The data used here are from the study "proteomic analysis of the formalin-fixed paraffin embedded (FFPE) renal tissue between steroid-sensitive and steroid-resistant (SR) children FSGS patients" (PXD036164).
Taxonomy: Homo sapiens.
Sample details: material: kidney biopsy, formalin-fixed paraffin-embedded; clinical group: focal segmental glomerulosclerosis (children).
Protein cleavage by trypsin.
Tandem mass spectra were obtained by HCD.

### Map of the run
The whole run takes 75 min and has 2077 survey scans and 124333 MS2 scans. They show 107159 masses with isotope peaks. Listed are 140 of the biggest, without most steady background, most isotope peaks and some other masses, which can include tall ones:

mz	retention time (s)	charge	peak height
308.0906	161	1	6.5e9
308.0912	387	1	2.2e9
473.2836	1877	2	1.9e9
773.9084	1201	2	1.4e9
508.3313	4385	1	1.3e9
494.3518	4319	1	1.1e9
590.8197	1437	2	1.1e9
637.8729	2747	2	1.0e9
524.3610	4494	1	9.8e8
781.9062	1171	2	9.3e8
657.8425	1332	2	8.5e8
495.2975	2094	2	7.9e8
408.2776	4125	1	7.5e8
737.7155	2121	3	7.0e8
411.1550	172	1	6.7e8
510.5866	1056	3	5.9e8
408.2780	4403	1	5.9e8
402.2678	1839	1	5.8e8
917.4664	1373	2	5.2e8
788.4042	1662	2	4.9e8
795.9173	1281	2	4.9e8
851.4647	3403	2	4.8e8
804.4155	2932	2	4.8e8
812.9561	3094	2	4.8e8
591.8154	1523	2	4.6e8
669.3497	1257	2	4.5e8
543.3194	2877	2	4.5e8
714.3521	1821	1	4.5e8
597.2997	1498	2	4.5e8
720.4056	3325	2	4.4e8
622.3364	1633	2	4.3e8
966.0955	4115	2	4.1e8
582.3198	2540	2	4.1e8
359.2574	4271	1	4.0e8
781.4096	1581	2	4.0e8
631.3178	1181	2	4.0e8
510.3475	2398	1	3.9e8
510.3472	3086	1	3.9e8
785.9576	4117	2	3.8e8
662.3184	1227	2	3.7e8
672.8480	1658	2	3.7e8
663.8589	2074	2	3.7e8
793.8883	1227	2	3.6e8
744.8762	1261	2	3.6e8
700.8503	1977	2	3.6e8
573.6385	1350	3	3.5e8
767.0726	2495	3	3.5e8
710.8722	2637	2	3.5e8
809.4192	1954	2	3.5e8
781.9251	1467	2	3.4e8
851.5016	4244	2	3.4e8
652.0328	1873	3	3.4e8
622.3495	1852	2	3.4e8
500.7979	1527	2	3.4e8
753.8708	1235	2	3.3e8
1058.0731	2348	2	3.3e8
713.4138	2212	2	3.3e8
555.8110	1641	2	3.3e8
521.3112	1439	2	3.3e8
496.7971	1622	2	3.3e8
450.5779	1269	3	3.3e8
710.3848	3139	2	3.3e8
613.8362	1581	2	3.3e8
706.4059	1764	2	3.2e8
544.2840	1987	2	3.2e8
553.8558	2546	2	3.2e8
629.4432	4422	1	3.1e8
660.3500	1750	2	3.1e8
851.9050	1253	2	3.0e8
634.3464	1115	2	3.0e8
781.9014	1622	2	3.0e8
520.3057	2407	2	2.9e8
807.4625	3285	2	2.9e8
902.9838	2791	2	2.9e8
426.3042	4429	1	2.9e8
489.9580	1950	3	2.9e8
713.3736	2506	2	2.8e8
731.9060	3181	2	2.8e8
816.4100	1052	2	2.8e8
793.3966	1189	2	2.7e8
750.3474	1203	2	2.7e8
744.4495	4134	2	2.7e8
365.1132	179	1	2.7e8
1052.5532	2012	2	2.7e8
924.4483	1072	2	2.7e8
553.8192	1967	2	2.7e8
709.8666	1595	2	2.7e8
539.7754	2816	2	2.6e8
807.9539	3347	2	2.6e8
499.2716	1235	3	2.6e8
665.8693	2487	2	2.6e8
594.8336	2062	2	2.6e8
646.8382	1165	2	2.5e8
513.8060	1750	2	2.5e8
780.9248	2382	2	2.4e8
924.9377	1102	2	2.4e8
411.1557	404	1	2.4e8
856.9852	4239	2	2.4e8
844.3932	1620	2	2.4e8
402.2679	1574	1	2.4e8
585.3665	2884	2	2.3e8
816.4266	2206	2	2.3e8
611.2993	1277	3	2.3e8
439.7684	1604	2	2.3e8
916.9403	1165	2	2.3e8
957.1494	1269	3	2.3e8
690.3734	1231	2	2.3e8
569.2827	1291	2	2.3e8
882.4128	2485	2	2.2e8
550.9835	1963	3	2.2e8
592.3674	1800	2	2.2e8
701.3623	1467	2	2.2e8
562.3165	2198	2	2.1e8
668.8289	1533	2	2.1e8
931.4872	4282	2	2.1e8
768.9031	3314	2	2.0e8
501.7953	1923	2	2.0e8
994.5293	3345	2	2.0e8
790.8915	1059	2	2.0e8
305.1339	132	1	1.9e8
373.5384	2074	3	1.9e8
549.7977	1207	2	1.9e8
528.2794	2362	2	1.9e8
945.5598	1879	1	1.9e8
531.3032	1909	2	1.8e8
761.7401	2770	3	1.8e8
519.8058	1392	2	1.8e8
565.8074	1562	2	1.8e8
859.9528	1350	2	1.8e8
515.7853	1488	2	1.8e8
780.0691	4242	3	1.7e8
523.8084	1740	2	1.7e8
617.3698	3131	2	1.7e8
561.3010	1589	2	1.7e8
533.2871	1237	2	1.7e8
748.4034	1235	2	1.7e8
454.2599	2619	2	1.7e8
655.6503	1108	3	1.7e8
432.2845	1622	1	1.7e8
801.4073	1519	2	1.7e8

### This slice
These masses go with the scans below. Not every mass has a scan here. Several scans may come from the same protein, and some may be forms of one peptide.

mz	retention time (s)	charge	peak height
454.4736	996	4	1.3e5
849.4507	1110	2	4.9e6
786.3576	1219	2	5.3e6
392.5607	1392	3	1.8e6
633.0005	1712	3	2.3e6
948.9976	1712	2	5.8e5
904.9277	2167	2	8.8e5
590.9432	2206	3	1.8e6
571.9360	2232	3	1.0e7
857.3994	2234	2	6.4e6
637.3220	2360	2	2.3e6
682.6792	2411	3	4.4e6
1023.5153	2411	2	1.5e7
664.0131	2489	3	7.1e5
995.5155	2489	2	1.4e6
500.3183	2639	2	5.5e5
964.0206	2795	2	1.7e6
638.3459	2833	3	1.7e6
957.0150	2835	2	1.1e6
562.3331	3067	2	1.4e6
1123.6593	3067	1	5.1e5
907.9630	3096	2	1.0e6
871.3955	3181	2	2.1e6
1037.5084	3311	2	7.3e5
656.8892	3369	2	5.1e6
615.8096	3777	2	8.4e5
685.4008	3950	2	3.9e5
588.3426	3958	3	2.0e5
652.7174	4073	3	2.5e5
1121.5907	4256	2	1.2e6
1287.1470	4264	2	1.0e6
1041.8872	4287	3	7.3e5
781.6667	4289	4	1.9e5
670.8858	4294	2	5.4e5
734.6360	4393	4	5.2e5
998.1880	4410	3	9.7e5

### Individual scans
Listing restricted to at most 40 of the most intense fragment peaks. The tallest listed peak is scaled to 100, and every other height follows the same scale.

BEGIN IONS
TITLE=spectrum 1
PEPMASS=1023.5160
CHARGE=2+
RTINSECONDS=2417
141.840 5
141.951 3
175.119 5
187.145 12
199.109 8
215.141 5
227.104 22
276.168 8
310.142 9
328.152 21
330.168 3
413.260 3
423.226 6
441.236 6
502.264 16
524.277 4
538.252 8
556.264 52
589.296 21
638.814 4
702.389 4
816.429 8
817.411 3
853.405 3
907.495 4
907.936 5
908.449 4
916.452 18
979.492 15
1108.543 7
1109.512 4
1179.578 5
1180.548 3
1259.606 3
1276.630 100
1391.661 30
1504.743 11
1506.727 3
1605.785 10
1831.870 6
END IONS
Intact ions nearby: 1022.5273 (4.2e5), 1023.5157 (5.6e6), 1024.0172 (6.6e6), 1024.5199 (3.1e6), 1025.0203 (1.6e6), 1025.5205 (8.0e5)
Annotation: 175.119 is y1, 187.145 is a2, 199.109 is internal-PE-28, 215.141 is b2, 227.104 is internal-PE, 276.168 is y2, 310.142 is internal-PET-18, 328.152 is internal-PET, 330.168 is internal-TLD, 423.226 is b4-18, 441.236 is b4, 502.264 is y4, 524.277 is b5-18, 556.264 is internal-PETLD, 589.296 is y5, 638.814 is y11(2+), 702.389 is y6, 816.429 is y7, 907.936 is y16-17(2+), 916.452 is y16(2+), 979.492 is y8, 1108.543 is y9, 1179.578 is y10, 1259.606 is y11-17, 1276.630 is y11, 1391.661 is y12, 1504.743 is y13, 1605.785 is y14, 1831.870 is y16
Rank 1: TLPETLDPAEYNISPETR
Estimated probability: 99%
Protein: NADH dehydrogenase [ubiquinone] 1 beta subcomplex subunit 4 (NDUFB4, O95168)

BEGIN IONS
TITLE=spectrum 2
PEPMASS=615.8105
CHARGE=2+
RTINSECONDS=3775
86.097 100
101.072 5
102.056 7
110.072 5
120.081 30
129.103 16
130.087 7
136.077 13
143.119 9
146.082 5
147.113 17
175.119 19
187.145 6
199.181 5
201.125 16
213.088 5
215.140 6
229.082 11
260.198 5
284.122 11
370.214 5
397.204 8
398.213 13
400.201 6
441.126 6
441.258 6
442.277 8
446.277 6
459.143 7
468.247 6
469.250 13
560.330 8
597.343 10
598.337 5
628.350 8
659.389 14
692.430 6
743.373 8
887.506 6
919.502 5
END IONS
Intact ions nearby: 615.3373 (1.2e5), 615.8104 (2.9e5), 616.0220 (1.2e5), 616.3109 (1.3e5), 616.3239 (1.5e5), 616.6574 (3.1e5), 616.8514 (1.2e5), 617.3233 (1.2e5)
Annotation: 86.097 is imm(L/I), 102.056 is imm(E), 129.103 is y1-18, 130.087 is y1-17, 147.113 is y1, 229.082 is b2, 260.198 is y2, 400.201 is internal-VNW, 441.126 is b4-18, 446.277 is y3, 459.143 is b4, 659.389 is y5, 887.506 is y7
Rank 1: [Formyl]-EADDIVNWLK
Estimated probability: 85%
Protein: Protein disulfide-isomerase (P4HB, P07237)

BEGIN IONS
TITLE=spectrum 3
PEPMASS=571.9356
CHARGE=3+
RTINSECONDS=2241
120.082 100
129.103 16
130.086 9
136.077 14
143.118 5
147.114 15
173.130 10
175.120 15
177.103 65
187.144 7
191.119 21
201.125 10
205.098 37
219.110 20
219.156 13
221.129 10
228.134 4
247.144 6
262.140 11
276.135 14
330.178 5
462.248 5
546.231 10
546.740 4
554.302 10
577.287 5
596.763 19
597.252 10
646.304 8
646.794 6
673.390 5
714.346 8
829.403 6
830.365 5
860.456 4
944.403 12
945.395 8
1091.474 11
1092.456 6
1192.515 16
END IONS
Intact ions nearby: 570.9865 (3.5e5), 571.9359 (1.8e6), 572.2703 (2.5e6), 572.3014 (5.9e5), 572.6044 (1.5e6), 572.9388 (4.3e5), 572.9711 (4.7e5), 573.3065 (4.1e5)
Annotation: 120.082 is imm(F), 129.103 is y1-18, 130.086 is y1-17, 147.114 is y1, 173.130 is internal-VT-28, 177.103 is a2, 201.125 is internal-VT, 205.098 is b2, 247.144 is internal-FV, 262.140 is y2, 276.135 is b3, 546.231 is y9(2+), 577.287 is y5, 596.763 is y10(2+), 646.304 is y11(2+), 714.346 is y6, 944.403 is y8, 1091.474 is y9, 1192.515 is y10
Rank 1: GFAFVTFDDHDTVDK
Estimated probability: 99%
Protein: Heterogeneous nuclear ribonucleoprotein A3 (HNRNPA3, P51991)

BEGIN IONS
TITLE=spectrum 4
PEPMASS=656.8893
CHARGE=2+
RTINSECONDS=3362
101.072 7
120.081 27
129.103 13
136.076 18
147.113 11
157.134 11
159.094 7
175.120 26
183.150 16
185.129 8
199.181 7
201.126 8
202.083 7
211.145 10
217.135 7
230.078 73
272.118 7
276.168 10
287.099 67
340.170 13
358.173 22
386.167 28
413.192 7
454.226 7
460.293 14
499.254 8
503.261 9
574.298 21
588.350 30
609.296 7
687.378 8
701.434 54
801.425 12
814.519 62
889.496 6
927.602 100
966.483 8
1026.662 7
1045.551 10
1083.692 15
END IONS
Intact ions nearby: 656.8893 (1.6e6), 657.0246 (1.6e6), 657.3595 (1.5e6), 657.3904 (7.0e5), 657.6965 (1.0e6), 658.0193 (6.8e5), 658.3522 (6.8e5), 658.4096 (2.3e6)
Annotation: 101.072 is imm(Q), 175.120 is y1, 202.083 is a2, 230.078 is b2, 276.168 is y2, 287.099 is b3, 358.173 is a4, 386.167 is b4, 460.293 is y4, 499.254 is b5, 588.350 is y5, 701.434 is y6, 814.519 is y7, 927.602 is y8, 1026.662 is y9, 1083.692 is y10
Rank 1: NDGVLLLQALTR
Estimated probability: 99%
Protein: General vesicular transport factor p115 (USO1, O60763)
Probably mixed in: IAPLEEGTLPFNLAEAQR, charge 3, m/z 657.02; its peaks: 185.129 is b2, 503.261 is y4, 574.298 is y5, 687.378 is y6, 801.425 is y7, 1045.551 is y9

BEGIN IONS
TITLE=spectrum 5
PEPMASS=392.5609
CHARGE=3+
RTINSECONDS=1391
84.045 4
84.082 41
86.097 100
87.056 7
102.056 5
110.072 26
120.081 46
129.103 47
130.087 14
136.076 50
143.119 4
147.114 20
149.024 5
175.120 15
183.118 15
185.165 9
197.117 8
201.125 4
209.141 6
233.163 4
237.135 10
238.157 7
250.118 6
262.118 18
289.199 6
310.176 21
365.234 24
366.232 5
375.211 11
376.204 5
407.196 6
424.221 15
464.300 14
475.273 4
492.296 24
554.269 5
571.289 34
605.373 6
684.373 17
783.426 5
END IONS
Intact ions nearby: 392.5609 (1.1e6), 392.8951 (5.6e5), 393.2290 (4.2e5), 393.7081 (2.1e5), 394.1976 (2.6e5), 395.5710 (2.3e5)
Annotation: 84.082 is imm(K-17), 86.097 is imm(L/I), 87.056 is imm(N), 110.072 is imm(H), 120.081 is imm(F), 129.103 is a1, 130.087 is y1-17, 136.076 is imm(Y), 147.114 is y1, 197.117 is b3(2+), 209.141 is internal-VH-28, 237.135 is internal-VH, 238.157 is b2-18, 262.118 is internal-FN, 310.176 is y2, 365.234 is a3, 375.211 is b3-18, 376.204 is b3-17, 407.196 is y3-17, 424.221 is y3, 464.300 is a4, 475.273 is b4-17, 492.296 is b4, 554.269 is y4-17, 571.289 is y4, 605.373 is b5, 684.373 is y5
Rank 1: K[Formyl]VHVIFNYK
Estimated probability: 55%
Also possible: [Formyl]-KVHVIFNYK (confidence 25%)
The fragments leave the site open.
Protein: Calreticulin (CALR, P27797)

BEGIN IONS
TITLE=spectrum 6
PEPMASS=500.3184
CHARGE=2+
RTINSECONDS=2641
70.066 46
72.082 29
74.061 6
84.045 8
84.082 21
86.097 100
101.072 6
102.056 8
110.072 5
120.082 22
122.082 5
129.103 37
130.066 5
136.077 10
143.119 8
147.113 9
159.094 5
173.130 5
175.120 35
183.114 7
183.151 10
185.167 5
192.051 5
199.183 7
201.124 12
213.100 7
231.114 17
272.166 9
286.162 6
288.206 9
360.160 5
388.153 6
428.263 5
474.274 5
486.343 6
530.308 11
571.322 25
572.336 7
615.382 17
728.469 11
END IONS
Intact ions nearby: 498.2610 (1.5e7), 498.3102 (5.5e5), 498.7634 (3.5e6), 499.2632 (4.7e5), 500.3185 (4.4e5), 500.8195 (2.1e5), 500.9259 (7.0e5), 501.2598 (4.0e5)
Annotation: 72.082 is imm(V), 74.061 is a1, 84.045 is imm(E-18), 86.097 is imm(L/I), 102.056 is imm(E), 175.120 is y1, 272.166 is b3, 288.206 is y2, 486.343 is y4, 615.382 is y5, 728.469 is y6
Rank 1: TGLIEVVLR
Estimated probability: 99%
Protein: Phosphatidylinositol 4,5-bisphosphate 3-kinase catalytic subunit delta isoform (PIK3CD, O00329)

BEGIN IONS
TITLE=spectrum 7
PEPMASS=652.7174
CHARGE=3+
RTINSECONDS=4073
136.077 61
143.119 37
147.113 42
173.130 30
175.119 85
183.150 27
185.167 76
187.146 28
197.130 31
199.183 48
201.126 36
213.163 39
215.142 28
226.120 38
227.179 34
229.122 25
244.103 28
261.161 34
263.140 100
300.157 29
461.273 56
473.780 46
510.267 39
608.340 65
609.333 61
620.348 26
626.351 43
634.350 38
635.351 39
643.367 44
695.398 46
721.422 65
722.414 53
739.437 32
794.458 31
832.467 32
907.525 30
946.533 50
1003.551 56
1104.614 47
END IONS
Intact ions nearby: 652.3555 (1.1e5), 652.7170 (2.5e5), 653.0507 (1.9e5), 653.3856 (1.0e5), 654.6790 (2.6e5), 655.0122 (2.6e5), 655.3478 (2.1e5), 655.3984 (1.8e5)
Annotation: 147.113 is y1, 185.167 is a2, 213.163 is b2, 226.120 is internal-PQ, 261.161 is internal-LF, 461.273 is y4, 473.780 is y8(2+), 608.340 is y5, 609.333 is b6-17, 626.351 is b6, 721.422 is y6, 722.414 is b7-17, 739.437 is b7, 832.467 is y7-17, 946.533 is y8, 1003.551 is y9, 1104.614 is y10
Rank 1: IVENLGILTGPQLFSLNK
Estimated probability: 99%
Protein: Epidermal growth factor receptor kinase substrate 8-like protein 2 (EPS8L2, Q9H6S3)

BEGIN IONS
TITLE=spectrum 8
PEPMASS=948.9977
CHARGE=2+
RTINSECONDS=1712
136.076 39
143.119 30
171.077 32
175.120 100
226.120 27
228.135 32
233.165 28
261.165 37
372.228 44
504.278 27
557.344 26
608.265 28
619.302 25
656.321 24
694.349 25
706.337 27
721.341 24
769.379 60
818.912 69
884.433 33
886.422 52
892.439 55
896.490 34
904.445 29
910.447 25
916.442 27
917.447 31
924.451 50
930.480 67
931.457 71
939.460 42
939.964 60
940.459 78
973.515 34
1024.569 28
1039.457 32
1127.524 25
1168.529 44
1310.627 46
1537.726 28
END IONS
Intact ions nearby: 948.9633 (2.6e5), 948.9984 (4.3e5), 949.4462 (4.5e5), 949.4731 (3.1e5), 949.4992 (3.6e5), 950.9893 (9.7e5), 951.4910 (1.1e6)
Annotation: 136.076 is imm(Y), 175.120 is y1, 228.135 is internal-NL, 233.165 is a2, 261.165 is b2, 694.349 is y5, 769.379 is y13(2+), 818.912 is y14(2+), 892.439 is y15(2+), 924.451 is y7, 940.459 is precursor-17(2+), 1039.457 is y8, 1168.529 is y9, 1310.627 is y10, 1537.726 is y13
Rank 1: IFVGGIK[Methyl]EDTEEYNLR
Estimated probability: 90%
Protein: Heterogeneous nuclear ribonucleoprotein A3 (HNRNPA3, P51991)

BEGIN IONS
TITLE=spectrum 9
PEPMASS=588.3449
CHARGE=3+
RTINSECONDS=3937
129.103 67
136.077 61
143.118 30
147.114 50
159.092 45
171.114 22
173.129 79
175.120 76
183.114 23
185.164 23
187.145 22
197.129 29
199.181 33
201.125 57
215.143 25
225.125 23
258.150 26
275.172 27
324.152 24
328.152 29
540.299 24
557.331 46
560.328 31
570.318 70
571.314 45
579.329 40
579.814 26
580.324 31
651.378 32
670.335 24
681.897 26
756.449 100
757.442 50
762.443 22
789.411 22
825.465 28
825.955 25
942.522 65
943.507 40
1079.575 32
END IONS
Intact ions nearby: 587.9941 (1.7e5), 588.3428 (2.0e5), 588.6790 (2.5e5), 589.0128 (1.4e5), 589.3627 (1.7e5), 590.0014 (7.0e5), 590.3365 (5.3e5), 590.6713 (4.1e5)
Annotation: 129.103 is y1-18, 147.114 is y1, 159.092 is imm(W), 173.129 is a2, 183.114 is b2-18, 201.125 is b2, 258.150 is y3-17, 275.172 is y3, 540.299 is y9(2+), 560.328 is y5, 681.897 is y12(2+), 756.449 is y7, 825.465 is y15(2+), 942.522 is y8, 1079.575 is y9
Rank 1: LSSLGLLHWPVWVGAK
Estimated probability: 99%
Protein: Protein FAM151A (FAM151A, Q8WW52)

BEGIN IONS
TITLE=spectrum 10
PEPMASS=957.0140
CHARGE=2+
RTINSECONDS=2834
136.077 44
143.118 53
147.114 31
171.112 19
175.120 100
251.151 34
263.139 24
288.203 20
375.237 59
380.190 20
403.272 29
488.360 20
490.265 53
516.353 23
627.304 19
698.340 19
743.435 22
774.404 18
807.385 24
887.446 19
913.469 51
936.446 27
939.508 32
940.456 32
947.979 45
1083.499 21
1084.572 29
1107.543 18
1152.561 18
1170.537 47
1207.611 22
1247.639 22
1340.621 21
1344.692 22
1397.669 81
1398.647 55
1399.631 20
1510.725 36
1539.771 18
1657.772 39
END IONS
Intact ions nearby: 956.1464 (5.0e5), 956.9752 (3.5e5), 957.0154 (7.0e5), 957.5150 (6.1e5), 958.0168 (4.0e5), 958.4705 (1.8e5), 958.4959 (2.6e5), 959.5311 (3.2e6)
Annotation: 175.120 is y1, 288.203 is y2, 375.237 is y3, 403.272 is b3, 488.360 is a4, 490.265 is y4, 516.353 is b4, 807.385 is y7, 1083.499 is y9, 1170.537 is y10, 1340.621 is y12, 1397.669 is y13, 1510.725 is y14
Rank 1: K[Methyl]LFIGGLSFETTDDSLR
Estimated probability: 90%
Protein: Heterogeneous nuclear ribonucleoprotein A3 (HNRNPA3, P51991)

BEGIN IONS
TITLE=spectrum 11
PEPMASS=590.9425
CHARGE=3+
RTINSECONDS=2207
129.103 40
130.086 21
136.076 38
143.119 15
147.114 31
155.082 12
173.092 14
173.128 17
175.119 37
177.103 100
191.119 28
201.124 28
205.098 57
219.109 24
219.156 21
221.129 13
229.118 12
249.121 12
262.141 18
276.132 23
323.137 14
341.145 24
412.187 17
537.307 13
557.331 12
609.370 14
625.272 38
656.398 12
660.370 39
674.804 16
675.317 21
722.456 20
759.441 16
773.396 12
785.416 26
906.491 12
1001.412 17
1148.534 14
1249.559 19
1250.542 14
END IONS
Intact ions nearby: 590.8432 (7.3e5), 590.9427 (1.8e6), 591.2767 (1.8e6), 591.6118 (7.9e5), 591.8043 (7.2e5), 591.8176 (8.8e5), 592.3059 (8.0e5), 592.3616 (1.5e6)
Annotation: 129.103 is y1-18, 130.086 is y1-17, 147.114 is y1, 177.103 is a2, 205.098 is b2, 262.141 is y2, 276.132 is b3, 625.272 is y10(2+), 674.804 is y11(2+), 1001.412 is y8
Rank 1: GFAFVTFDDH[Carbamidomethyl]DTVDK
Estimated probability: 45%
Also possible: GFAFVTFDDHD[Carbamidomethyl]TVDK (confidence 10%); GFAFVTFDD[Carbamidomethyl]HDTVDK (confidence 10%); GFAFVTFD[Carbamidomethyl]DHDTVDK (confidence 10%)
The fragments leave the site open.
Protein: Heterogeneous nuclear ribonucleoprotein A3 (HNRNPA3, P51991), if the peptide is right

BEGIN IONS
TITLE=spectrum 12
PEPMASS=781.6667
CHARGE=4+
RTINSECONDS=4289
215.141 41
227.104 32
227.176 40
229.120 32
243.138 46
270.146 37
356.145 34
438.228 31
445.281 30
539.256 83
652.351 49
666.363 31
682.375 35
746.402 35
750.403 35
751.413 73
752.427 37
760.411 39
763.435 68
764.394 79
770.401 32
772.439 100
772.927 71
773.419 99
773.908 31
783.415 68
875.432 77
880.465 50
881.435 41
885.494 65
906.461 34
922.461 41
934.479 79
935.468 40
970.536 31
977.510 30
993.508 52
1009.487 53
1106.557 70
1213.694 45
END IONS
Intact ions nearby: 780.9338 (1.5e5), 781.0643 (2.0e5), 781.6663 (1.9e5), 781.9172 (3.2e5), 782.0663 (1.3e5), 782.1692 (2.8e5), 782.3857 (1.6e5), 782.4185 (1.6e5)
Annotation: 215.141 is a2, 243.138 is b2, 539.256 is y5, 652.351 is y6, 751.413 is y7, 880.465 is y8, 977.510 is y18(2+), 1009.487 is y9, 1106.557 is y10
Rank 1: ELLTAVAEVFPHVTVAPGWPEEVLGSGYR
Estimated probability: 90%
Protein: Protein FAM151A (FAM151A, Q8WW52)

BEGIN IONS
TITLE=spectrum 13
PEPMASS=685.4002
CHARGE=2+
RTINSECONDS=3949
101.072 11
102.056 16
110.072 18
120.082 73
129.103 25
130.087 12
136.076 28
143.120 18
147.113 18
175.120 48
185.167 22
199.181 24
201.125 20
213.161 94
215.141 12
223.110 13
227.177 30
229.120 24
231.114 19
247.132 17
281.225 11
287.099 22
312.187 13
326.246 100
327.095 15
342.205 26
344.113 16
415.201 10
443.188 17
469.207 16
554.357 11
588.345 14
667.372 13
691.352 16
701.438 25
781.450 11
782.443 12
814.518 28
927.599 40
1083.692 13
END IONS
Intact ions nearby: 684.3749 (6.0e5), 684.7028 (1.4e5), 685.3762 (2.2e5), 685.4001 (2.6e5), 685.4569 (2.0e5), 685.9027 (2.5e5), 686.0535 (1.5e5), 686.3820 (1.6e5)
Annotation: 101.072 is imm(Q), 175.120 is y1, 287.099 is b2, 326.246 is internal-VLL, 327.095 is b3-17, 443.188 is b4, 588.345 is y5, 701.438 is y6, 782.443 is b7, 814.518 is y7, 927.599 is y8, 1083.692 is y10
Rank 1: [Carbamidomethyl]-NDGVLLLQALTR
Estimated probability: 40%
Also possible: ND[Carbamidomethyl]GVLLLQALTR (confidence 30%)
The fragments leave the site open.
Protein: General vesicular transport factor p115 (USO1, O60763), if the peptide is right

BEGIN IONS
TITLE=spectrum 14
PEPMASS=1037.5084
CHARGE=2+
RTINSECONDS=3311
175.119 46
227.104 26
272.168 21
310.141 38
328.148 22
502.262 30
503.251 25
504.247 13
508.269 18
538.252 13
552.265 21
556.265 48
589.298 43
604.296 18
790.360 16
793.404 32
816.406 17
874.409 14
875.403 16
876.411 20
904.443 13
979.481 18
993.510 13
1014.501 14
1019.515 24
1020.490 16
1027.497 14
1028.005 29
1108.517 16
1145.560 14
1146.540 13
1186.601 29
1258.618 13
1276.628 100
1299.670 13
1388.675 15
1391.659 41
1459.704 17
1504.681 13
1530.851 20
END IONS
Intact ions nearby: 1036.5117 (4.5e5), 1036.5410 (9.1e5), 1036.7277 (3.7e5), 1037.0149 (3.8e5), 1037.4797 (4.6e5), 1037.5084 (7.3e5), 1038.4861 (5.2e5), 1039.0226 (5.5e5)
Annotation: 175.119 is y1, 310.141 is internal-PET-18, 328.148 is internal-PET, 502.262 is y4, 552.265 is b5-18, 556.265 is internal-PETLD, 589.298 is y5, 816.406 is y7, 979.481 is y8, 1108.517 is y9, 1258.618 is y11-18, 1276.628 is y11, 1391.659 is y12
Rank 1: [Formyl]-TLPETLDPAEYNISPETR
Estimated probability: 35%
Protein: NADH dehydrogenase [ubiquinone] 1 beta subcomplex subunit 4 (NDUFB4, O95168), if the peptide is right

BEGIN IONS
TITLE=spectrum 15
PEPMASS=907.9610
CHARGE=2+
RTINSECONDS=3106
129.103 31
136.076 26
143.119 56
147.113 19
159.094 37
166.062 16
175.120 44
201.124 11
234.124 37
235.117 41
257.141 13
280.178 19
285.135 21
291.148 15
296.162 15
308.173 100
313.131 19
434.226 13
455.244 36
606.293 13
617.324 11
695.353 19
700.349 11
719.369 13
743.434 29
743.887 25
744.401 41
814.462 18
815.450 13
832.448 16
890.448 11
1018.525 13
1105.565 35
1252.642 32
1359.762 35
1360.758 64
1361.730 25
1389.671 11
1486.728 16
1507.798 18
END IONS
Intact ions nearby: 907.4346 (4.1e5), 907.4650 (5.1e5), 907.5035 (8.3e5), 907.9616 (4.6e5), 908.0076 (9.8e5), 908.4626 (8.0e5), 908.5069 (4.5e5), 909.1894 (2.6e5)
Annotation: 159.094 is imm(W), 175.120 is y1, 606.293 is y5, 695.353 is y11(2+), 719.369 is y6, 743.887 is y12(2+), 832.448 is y7, 1018.525 is y8, 1105.565 is y9, 1252.642 is y10, 1389.671 is y11, 1486.728 is y12
Rank 1: AAWPHFSWLLSQSER
Estimated probability: 99%
Protein: Protein FAM151A (FAM151A, Q8WW52)

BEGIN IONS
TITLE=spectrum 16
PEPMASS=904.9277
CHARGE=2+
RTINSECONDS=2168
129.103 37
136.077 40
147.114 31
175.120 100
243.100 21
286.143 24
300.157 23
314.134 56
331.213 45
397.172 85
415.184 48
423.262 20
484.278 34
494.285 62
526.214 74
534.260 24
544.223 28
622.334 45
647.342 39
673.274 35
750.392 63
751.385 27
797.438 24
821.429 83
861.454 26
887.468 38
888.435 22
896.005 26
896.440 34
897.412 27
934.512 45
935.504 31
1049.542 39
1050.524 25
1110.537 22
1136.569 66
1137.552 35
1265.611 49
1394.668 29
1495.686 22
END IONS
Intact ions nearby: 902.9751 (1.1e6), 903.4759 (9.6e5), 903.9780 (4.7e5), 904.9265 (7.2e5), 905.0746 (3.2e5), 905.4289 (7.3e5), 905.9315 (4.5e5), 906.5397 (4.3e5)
Annotation: 136.077 is imm(Y), 175.120 is y1, 243.100 is b2, 286.143 is a3, 300.157 is internal-DLA, 314.134 is b3, 331.213 is y3, 397.172 is b4-18, 415.184 is b4, 526.214 is b5-18, 544.223 is b5, 622.334 is y5, 673.274 is b6, 750.392 is y6, 821.429 is y7, 934.512 is y8, 1049.542 is y9, 1136.569 is y10, 1265.611 is y11, 1394.668 is y12, 1495.686 is y13
Rank 1: [Formyl]-VDATEESDLAQQYGVR
Estimated probability: 90%
Protein: Protein disulfide-isomerase (P4HB, P07237)

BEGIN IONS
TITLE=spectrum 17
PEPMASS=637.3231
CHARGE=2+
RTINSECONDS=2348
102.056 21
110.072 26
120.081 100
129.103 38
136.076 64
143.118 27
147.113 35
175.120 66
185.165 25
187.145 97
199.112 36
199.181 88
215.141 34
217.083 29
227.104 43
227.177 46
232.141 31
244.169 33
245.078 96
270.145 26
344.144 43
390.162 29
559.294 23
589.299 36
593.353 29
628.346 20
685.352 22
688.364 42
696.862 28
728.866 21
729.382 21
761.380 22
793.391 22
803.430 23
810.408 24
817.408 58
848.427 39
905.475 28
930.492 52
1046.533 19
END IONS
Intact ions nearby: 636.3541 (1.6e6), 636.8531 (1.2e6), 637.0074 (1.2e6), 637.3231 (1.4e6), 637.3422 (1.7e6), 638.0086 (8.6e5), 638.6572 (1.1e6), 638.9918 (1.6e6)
Annotation: 102.056 is imm(E), 175.120 is y1, 217.083 is a2, 232.141 is y2, 245.078 is b2, 344.144 is b3, 589.299 is y5, 688.364 is y6, 817.408 is y7, 930.492 is y8
Rank 1: DEVLEVLEDGR
Estimated probability: 99%
Protein: Epidermal growth factor receptor kinase substrate 8-like protein 2 (EPS8L2, Q9H6S3)

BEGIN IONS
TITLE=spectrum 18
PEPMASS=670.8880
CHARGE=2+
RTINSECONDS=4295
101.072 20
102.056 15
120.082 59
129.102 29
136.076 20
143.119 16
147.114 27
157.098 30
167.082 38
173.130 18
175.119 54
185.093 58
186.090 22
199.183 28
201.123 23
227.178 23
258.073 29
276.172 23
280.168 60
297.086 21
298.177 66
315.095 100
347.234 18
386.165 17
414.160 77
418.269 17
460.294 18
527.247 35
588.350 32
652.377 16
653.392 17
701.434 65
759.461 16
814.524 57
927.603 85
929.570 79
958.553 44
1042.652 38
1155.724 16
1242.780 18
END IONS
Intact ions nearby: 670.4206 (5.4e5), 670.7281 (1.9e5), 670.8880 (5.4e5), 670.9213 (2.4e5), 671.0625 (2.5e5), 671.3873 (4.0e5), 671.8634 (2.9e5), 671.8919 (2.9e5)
Relative to scan 4, this peptide measures about 28.00 Da heavier. Shared peaks include scan 4's y1, y4, y5, y6, y7 and y8. Moved by the same mass: that scan's b2 to 258.073, b3 to 315.095, b4 to 414.160, b5 to 527.247.
Annotation: 101.072 is imm(Q), 175.119 is y1, 258.073 is b2, 297.086 is b3-18, 315.095 is b3, 414.160 is b4, 460.294 is y4, 527.247 is b5, 588.350 is y5, 701.434 is y6, 814.524 is y7, 927.603 is y8
Rank 1: [Formyl]-NDGVLLLQALTR
Estimated probability: 85%
Protein: General vesicular transport factor p115 (USO1, O60763)

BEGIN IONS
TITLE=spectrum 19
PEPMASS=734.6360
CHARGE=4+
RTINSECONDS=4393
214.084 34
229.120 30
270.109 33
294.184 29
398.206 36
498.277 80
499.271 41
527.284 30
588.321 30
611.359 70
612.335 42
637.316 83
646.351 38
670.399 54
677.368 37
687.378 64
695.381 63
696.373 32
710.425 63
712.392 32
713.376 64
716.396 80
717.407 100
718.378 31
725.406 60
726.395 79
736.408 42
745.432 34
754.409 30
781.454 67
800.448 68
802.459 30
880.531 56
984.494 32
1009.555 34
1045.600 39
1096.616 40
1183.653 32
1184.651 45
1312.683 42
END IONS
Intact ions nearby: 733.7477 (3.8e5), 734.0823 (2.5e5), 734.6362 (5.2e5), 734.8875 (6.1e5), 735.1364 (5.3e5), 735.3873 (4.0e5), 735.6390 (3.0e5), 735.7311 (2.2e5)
Annotation: 270.109 is internal-PDG, 294.184 is y2, 398.206 is b5, 498.277 is y4, 611.359 is y5, 695.381 is b8-18, 710.425 is y6, 713.376 is b8, 754.409 is y14-17(2+), 781.454 is y7, 880.531 is y8, 1009.555 is y9, 1096.616 is y10, 1183.653 is y11, 1184.651 is y11 isotope, 1312.683 is y12
Rank 1: TGPAATTLPDGAAAESLVESSEVAVIGFFK
Estimated probability: 90%
Protein: Protein disulfide-isomerase (P4HB, P07237)

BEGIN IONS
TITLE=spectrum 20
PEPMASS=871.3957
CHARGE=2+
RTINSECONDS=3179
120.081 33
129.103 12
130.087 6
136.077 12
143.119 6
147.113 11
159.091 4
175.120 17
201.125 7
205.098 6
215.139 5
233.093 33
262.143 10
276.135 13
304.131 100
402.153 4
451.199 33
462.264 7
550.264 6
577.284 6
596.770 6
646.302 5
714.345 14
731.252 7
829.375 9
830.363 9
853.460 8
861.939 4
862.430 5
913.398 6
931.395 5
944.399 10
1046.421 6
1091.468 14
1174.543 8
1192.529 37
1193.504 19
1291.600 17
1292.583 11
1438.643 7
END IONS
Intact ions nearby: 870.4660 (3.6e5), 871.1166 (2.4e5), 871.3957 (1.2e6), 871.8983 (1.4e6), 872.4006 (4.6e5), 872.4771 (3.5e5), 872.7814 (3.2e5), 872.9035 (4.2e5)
Compared with scan 3, this peptide measures about 27.99 Da heavier. Recurring here: scan 3's y2, y5, y6, y8, y9, y10, y10(2+) and y11(2+). Shifted by that mass: scan 3's b2 to 233.093, b3 to 304.131.
Annotation: 120.081 is imm(F), 129.103 is y1-18, 130.087 is y1-17, 147.113 is y1, 201.125 is internal-VT, 205.098 is a2, 233.093 is b2, 262.143 is y2, 276.135 is a3, 304.131 is b3, 451.199 is b4, 462.264 is y4, 550.264 is b5, 577.284 is y5, 596.770 is y10(2+), 646.302 is y11(2+), 714.345 is y6, 829.375 is y7, 913.398 is b8, 944.399 is y8, 1091.468 is y9, 1192.529 is y10, 1291.600 is y11, 1438.643 is y12
Rank 1: [Formyl]-GFAFVTFDDHDTVDK
Estimated probability: 85%
Protein: Heterogeneous nuclear ribonucleoprotein A3 (HNRNPA3, P51991)

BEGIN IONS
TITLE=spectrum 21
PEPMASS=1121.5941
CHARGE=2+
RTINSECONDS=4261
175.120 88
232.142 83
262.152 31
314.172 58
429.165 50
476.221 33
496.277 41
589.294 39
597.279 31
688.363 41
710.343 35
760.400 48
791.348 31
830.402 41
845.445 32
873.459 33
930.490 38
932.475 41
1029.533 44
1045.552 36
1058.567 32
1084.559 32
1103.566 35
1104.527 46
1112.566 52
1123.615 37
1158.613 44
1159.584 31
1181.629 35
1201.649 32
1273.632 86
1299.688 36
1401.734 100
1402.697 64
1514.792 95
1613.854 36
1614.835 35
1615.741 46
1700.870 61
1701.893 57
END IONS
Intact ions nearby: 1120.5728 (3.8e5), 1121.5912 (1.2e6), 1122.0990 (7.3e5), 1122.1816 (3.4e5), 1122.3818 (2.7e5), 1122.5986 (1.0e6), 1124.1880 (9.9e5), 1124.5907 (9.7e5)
Compared with scan 17, the neutral mass is about 968.54 Da heavier. The peaks in common include scan 17's y1, y2, y5, y6 and y8.
Annotation: 175.120 is y1, 232.142 is y2, 429.165 is b4, 589.294 is y5, 688.363 is y6, 710.343 is b7-18, 930.490 is y8, 1084.559 is b10, 1112.566 is precursor-18(2+), 1158.613 is y10, 1273.632 is y11, 1401.734 is y12, 1514.792 is y13, 1613.854 is y14
Rank 1: NANELSVLKDEVLEVLEDGR
Estimated probability: 99%
Protein: Epidermal growth factor receptor kinase substrate 8-like protein 2 (EPS8L2, Q9H6S3)

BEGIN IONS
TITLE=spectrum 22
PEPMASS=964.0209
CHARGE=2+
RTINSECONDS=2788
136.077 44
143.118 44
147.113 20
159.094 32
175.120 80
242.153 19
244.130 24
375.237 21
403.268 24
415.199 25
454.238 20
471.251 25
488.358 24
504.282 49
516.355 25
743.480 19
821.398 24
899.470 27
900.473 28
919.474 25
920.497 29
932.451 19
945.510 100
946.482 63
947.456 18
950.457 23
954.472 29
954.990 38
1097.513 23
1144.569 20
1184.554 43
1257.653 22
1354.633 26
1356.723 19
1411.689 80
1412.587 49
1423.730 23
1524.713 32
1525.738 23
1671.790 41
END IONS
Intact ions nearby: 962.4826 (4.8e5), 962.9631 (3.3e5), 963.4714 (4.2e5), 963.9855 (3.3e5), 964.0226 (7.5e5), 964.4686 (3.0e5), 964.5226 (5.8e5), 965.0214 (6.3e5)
Annotation: no assignments
Rank 1: no peptide assigned

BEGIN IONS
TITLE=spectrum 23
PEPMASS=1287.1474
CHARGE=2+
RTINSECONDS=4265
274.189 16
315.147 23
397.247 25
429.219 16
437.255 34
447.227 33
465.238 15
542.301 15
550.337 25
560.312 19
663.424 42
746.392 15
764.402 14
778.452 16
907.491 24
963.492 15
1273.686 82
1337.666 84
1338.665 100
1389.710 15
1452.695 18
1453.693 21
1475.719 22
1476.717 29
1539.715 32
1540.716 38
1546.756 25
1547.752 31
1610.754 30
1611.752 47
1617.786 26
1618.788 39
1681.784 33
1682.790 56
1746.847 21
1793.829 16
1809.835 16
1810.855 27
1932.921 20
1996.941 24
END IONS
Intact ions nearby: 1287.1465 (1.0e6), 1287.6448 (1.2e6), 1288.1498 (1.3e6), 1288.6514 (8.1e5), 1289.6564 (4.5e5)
Annotation: 274.189 is y2, 315.147 is internal-WQ, 437.255 is y3, 447.227 is b4-18, 465.238 is b4, 550.337 is y4, 560.312 is b5-18, 663.424 is y5, 746.392 is b6-18, 764.402 is b6, 778.452 is y6, 907.491 is y7, 963.492 is b8, 1273.686 is y11-64, 1337.666 is y11, 1338.665 is y11 isotope, 1452.695 is y12, 1453.693 is y12 isotope, 1539.715 is y13, 1540.716 is y13 isotope, 1610.754 is y14, 1611.752 is y14 isotope, 1681.784 is y15, 1682.790 is y15 isotope, 1809.835 is y16
Rank 1: YSLTLWQAASDPM[Oxidation]SVEDLLYVR
Estimated probability: 99%
Protein: Protein FAM151A (FAM151A, Q8WW52)

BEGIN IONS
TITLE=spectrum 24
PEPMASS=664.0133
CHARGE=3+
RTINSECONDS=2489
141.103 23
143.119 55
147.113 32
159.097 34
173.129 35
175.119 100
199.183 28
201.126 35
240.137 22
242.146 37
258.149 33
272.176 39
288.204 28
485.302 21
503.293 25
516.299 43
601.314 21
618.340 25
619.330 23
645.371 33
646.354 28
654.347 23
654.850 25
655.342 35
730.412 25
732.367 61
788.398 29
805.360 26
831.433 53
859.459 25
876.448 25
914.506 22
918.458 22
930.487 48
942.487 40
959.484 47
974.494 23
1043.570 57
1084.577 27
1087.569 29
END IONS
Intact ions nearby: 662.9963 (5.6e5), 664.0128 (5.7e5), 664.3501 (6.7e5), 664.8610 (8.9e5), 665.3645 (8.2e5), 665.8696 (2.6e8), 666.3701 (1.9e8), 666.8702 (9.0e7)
Annotation: 175.119 is y1, 272.176 is a2, 288.204 is y2, 503.293 is y4, 732.367 is y6, 805.360 is b6, 831.433 is y7, 959.484 is y8
Rank 1: IWTQEM[Oxidation]LLQVNDQSLR
Estimated probability: 90%
Protein: Epidermal growth factor receptor kinase substrate 8-like protein 2 (EPS8L2, Q9H6S3)

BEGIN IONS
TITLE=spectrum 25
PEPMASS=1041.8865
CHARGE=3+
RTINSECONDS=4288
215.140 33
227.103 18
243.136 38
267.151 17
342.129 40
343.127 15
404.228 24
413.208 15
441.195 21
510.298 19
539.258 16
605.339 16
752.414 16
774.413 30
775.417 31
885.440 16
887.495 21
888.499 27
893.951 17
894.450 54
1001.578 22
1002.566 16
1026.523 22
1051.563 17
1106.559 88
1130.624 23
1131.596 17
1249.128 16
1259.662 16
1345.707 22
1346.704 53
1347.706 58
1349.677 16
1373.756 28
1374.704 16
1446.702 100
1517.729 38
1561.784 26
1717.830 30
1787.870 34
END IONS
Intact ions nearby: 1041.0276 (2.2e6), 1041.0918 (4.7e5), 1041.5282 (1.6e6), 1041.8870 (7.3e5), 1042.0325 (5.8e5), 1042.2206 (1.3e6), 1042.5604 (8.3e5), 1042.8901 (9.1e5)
Same neutral mass as scan 12, at another charge and at about the same time. Shared peaks include that scan's b2, y5 and y10.
Annotation: 215.140 is a2, 243.136 is b2, 510.298 is b5-18, 539.258 is y5, 605.339 is internal-PHVTVA, 1106.559 is y10, 1249.128 is y23(2+), 1446.702 is y13, 1517.729 is y14, 1717.830 is y16
Rank 1: ELLTAVAEVFPHVTVAPGWPEEVLGSGYR
Estimated probability: 90%
Protein: Protein FAM151A (FAM151A, Q8WW52)

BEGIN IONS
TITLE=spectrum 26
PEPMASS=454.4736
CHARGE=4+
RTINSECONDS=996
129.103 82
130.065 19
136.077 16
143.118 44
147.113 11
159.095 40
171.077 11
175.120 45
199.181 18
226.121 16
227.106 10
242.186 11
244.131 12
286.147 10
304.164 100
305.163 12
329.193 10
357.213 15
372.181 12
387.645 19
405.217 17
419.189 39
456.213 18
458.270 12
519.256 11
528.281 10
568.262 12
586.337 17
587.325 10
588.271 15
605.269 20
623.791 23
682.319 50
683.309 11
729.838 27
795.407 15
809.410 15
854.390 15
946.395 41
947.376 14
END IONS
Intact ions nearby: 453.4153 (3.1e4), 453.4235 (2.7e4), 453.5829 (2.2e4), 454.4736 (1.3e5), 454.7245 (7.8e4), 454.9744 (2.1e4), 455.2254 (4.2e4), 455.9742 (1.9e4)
Annotation: 175.120 is y1, 242.186 is b2, 286.147 is y2-18, 304.164 is y2, 357.213 is b3, 419.189 is y3, 456.213 is internal-KDPD, 588.271 is y9(2+), 605.269 is y4, 623.791 is y10(2+), 729.838 is y12(2+), 946.395 is y7
Rank 1: IKDPDASK[Methyl]PEDWDER
Estimated probability: 85%
Protein: Calreticulin (CALR, P27797)

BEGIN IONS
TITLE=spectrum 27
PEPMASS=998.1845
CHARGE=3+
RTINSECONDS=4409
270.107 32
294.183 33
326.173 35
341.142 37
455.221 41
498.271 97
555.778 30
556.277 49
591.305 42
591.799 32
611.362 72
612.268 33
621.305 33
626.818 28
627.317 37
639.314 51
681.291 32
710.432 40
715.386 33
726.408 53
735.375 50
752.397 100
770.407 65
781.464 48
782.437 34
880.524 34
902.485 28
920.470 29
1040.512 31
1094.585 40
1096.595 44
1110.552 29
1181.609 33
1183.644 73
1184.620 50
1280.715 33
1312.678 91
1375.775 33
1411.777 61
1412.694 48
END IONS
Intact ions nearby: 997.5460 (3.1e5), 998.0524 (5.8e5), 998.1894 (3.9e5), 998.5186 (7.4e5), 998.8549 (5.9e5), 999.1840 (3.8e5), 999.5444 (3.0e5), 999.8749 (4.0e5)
Annotation: 270.107 is internal-PDG, 294.183 is y2, 326.173 is internal-LPD, 455.221 is b5, 498.271 is y4, 556.277 is b6, 611.362 is y5, 639.314 is b7-18, 710.432 is y6, 752.397 is b8-18, 770.407 is b8, 781.464 is y7, 880.524 is y8, 1096.595 is y10, 1110.552 is b12, 1183.644 is y11, 1312.678 is y12
Rank 1: [Carbamidomethyl]-TGPAATTLPDGAAAESLVESSEVAVIGFFK
Estimated probability: 35%
Protein: Protein disulfide-isomerase (P4HB, P07237), if the peptide is right

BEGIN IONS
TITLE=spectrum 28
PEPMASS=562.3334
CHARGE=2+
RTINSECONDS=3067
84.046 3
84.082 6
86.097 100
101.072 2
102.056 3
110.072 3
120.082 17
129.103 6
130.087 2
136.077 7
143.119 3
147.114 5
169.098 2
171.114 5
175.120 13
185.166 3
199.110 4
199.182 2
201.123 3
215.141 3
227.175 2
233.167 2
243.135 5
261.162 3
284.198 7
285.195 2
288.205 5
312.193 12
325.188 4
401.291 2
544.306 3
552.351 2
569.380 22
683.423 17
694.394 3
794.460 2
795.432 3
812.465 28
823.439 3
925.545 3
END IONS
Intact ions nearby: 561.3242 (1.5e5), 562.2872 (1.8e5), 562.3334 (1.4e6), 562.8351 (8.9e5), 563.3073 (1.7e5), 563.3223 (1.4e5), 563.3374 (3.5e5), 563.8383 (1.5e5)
Annotation: 84.046 is imm(E-18), 86.097 is imm(L/I), 102.056 is imm(E), 169.098 is internal-PA, 171.114 is a2, 175.120 is y1, 199.110 is b2, 199.182 is internal-LI-28, 215.141 is internal-IE-28, 227.175 is internal-LI, 243.135 is internal-IE, 284.198 is a3, 285.195 is y5(2+), 288.205 is y2, 312.193 is b3, 401.291 is y3, 552.351 is y5-17, 569.380 is y5, 683.423 is y6, 794.460 is y7-18, 795.432 is y7-17, 812.465 is y7, 925.545 is y8
Rank 1: [Formyl]-GLIENPALLR
Estimated probability: 85%
Protein: NADH dehydrogenase [ubiquinone] 1 beta subcomplex subunit 4 (NDUFB4, O95168)

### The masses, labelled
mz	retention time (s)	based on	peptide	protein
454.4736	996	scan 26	IKDPDASK[Methyl]PEDWDER	CALR
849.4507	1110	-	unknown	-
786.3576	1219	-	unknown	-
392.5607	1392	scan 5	K[Formyl]VHVIFNYK (site uncertain)	CALR
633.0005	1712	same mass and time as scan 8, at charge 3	IFVGGIK[Methyl]EDTEEYNLR	HNRNPA3
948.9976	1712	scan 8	IFVGGIK[Methyl]EDTEEYNLR	HNRNPA3
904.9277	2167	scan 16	[Formyl]-VDATEESDLAQQYGVR	P4HB
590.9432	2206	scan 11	GFAFVTFDDH[Carbamidomethyl]DTVDK (only a guess)	HNRNPA3, if the peptide is right
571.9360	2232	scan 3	GFAFVTFDDHDTVDK	HNRNPA3
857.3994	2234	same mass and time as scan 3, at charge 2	GFAFVTFDDHDTVDK	HNRNPA3
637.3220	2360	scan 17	DEVLEVLEDGR	EPS8L2
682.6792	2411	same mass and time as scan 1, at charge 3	TLPETLDPAEYNISPETR	NDUFB4
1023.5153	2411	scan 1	TLPETLDPAEYNISPETR	NDUFB4
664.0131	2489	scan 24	IWTQEM[Oxidation]LLQVNDQSLR	EPS8L2
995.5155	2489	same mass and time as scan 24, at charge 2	IWTQEM[Oxidation]LLQVNDQSLR	EPS8L2
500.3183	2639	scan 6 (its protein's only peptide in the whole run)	TGLIEVVLR	PIK3CD (rests on one peptide)
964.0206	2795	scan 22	unknown	-
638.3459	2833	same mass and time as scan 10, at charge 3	K[Methyl]LFIGGLSFETTDDSLR	HNRNPA3
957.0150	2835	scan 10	K[Methyl]LFIGGLSFETTDDSLR	HNRNPA3
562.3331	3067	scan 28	[Formyl]-GLIENPALLR	NDUFB4
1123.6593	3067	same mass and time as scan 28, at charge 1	[Formyl]-GLIENPALLR	NDUFB4
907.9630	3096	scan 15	AAWPHFSWLLSQSER	FAM151A
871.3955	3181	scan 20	[Formyl]-GFAFVTFDDHDTVDK	HNRNPA3
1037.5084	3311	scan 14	[Formyl]-TLPETLDPAEYNISPETR (only a guess)	NDUFB4, if the peptide is right
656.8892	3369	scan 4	NDGVLLLQALTR	USO1
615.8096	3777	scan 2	[Formyl]-EADDIVNWLK	P4HB
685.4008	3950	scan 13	[Carbamidomethyl]-NDGVLLLQALTR (only a guess)	USO1, if the peptide is right
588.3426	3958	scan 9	LSSLGLLHWPVWVGAK	FAM151A
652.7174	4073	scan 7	IVENLGILTGPQLFSLNK	EPS8L2
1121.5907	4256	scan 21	NANELSVLKDEVLEVLEDGR	EPS8L2
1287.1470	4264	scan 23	YSLTLWQAASDPM[Oxidation]SVEDLLYVR	FAM151A
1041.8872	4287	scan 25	ELLTAVAEVFPHVTVAPGWPEEVLGSGYR	FAM151A
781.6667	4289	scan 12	ELLTAVAEVFPHVTVAPGWPEEVLGSGYR	FAM151A
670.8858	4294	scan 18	[Formyl]-NDGVLLLQALTR	USO1
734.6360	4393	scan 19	TGPAATTLPDGAAAESLVESSEVAVIGFFK	P4HB
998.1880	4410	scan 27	[Carbamidomethyl]-TGPAATTLPDGAAAESLVESSEVAVIGFFK (only a guess)	P4HB, if the peptide is right

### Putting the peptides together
- Scans 1 and 28: 2 peptides of NADH dehydrogenase [ubiquinone] 1 beta subcomplex subunit 4 (NDUFB4, O95168). These scans cover residues 13-30 and 58-67 of its 129 residues. Scan 14 may belong here too.
- Scans 2, 16 and 19: 3 peptides of Protein disulfide-isomerase (P4HB, P07237). These scans cover residues 82-97, 121-130 and 133-162 of its 508 residues. Scan 27 may belong here too.
- Scans 3, 8, 10 and 20: 3 peptides of Heterogeneous nuclear ribonucleoprotein A3 (HNRNPA3, P51991). These scans cover residues 36-52, 128-143 and 168-182 of its 378 residues. Scan 11 may belong here too.
- Scans 5 and 26: 2 peptides of Calreticulin (CALR, P27797). These scans cover residues 143-151 and 208-222 of its 417 residues.
- Scans 7, 17, 21 and 24: 4 peptides of Epidermal growth factor receptor kinase substrate 8-like protein 2 (EPS8L2, Q9H6S3). These scans cover residues 87-102, 507-526 and 646-663 of its 715 residues.
- Scans 9, 12, 15, 23 and 25: 4 peptides of Protein FAM151A (FAM151A, Q8WW52). These scans cover residues 253-289, 431-446 and 462-490 of its 585 residues.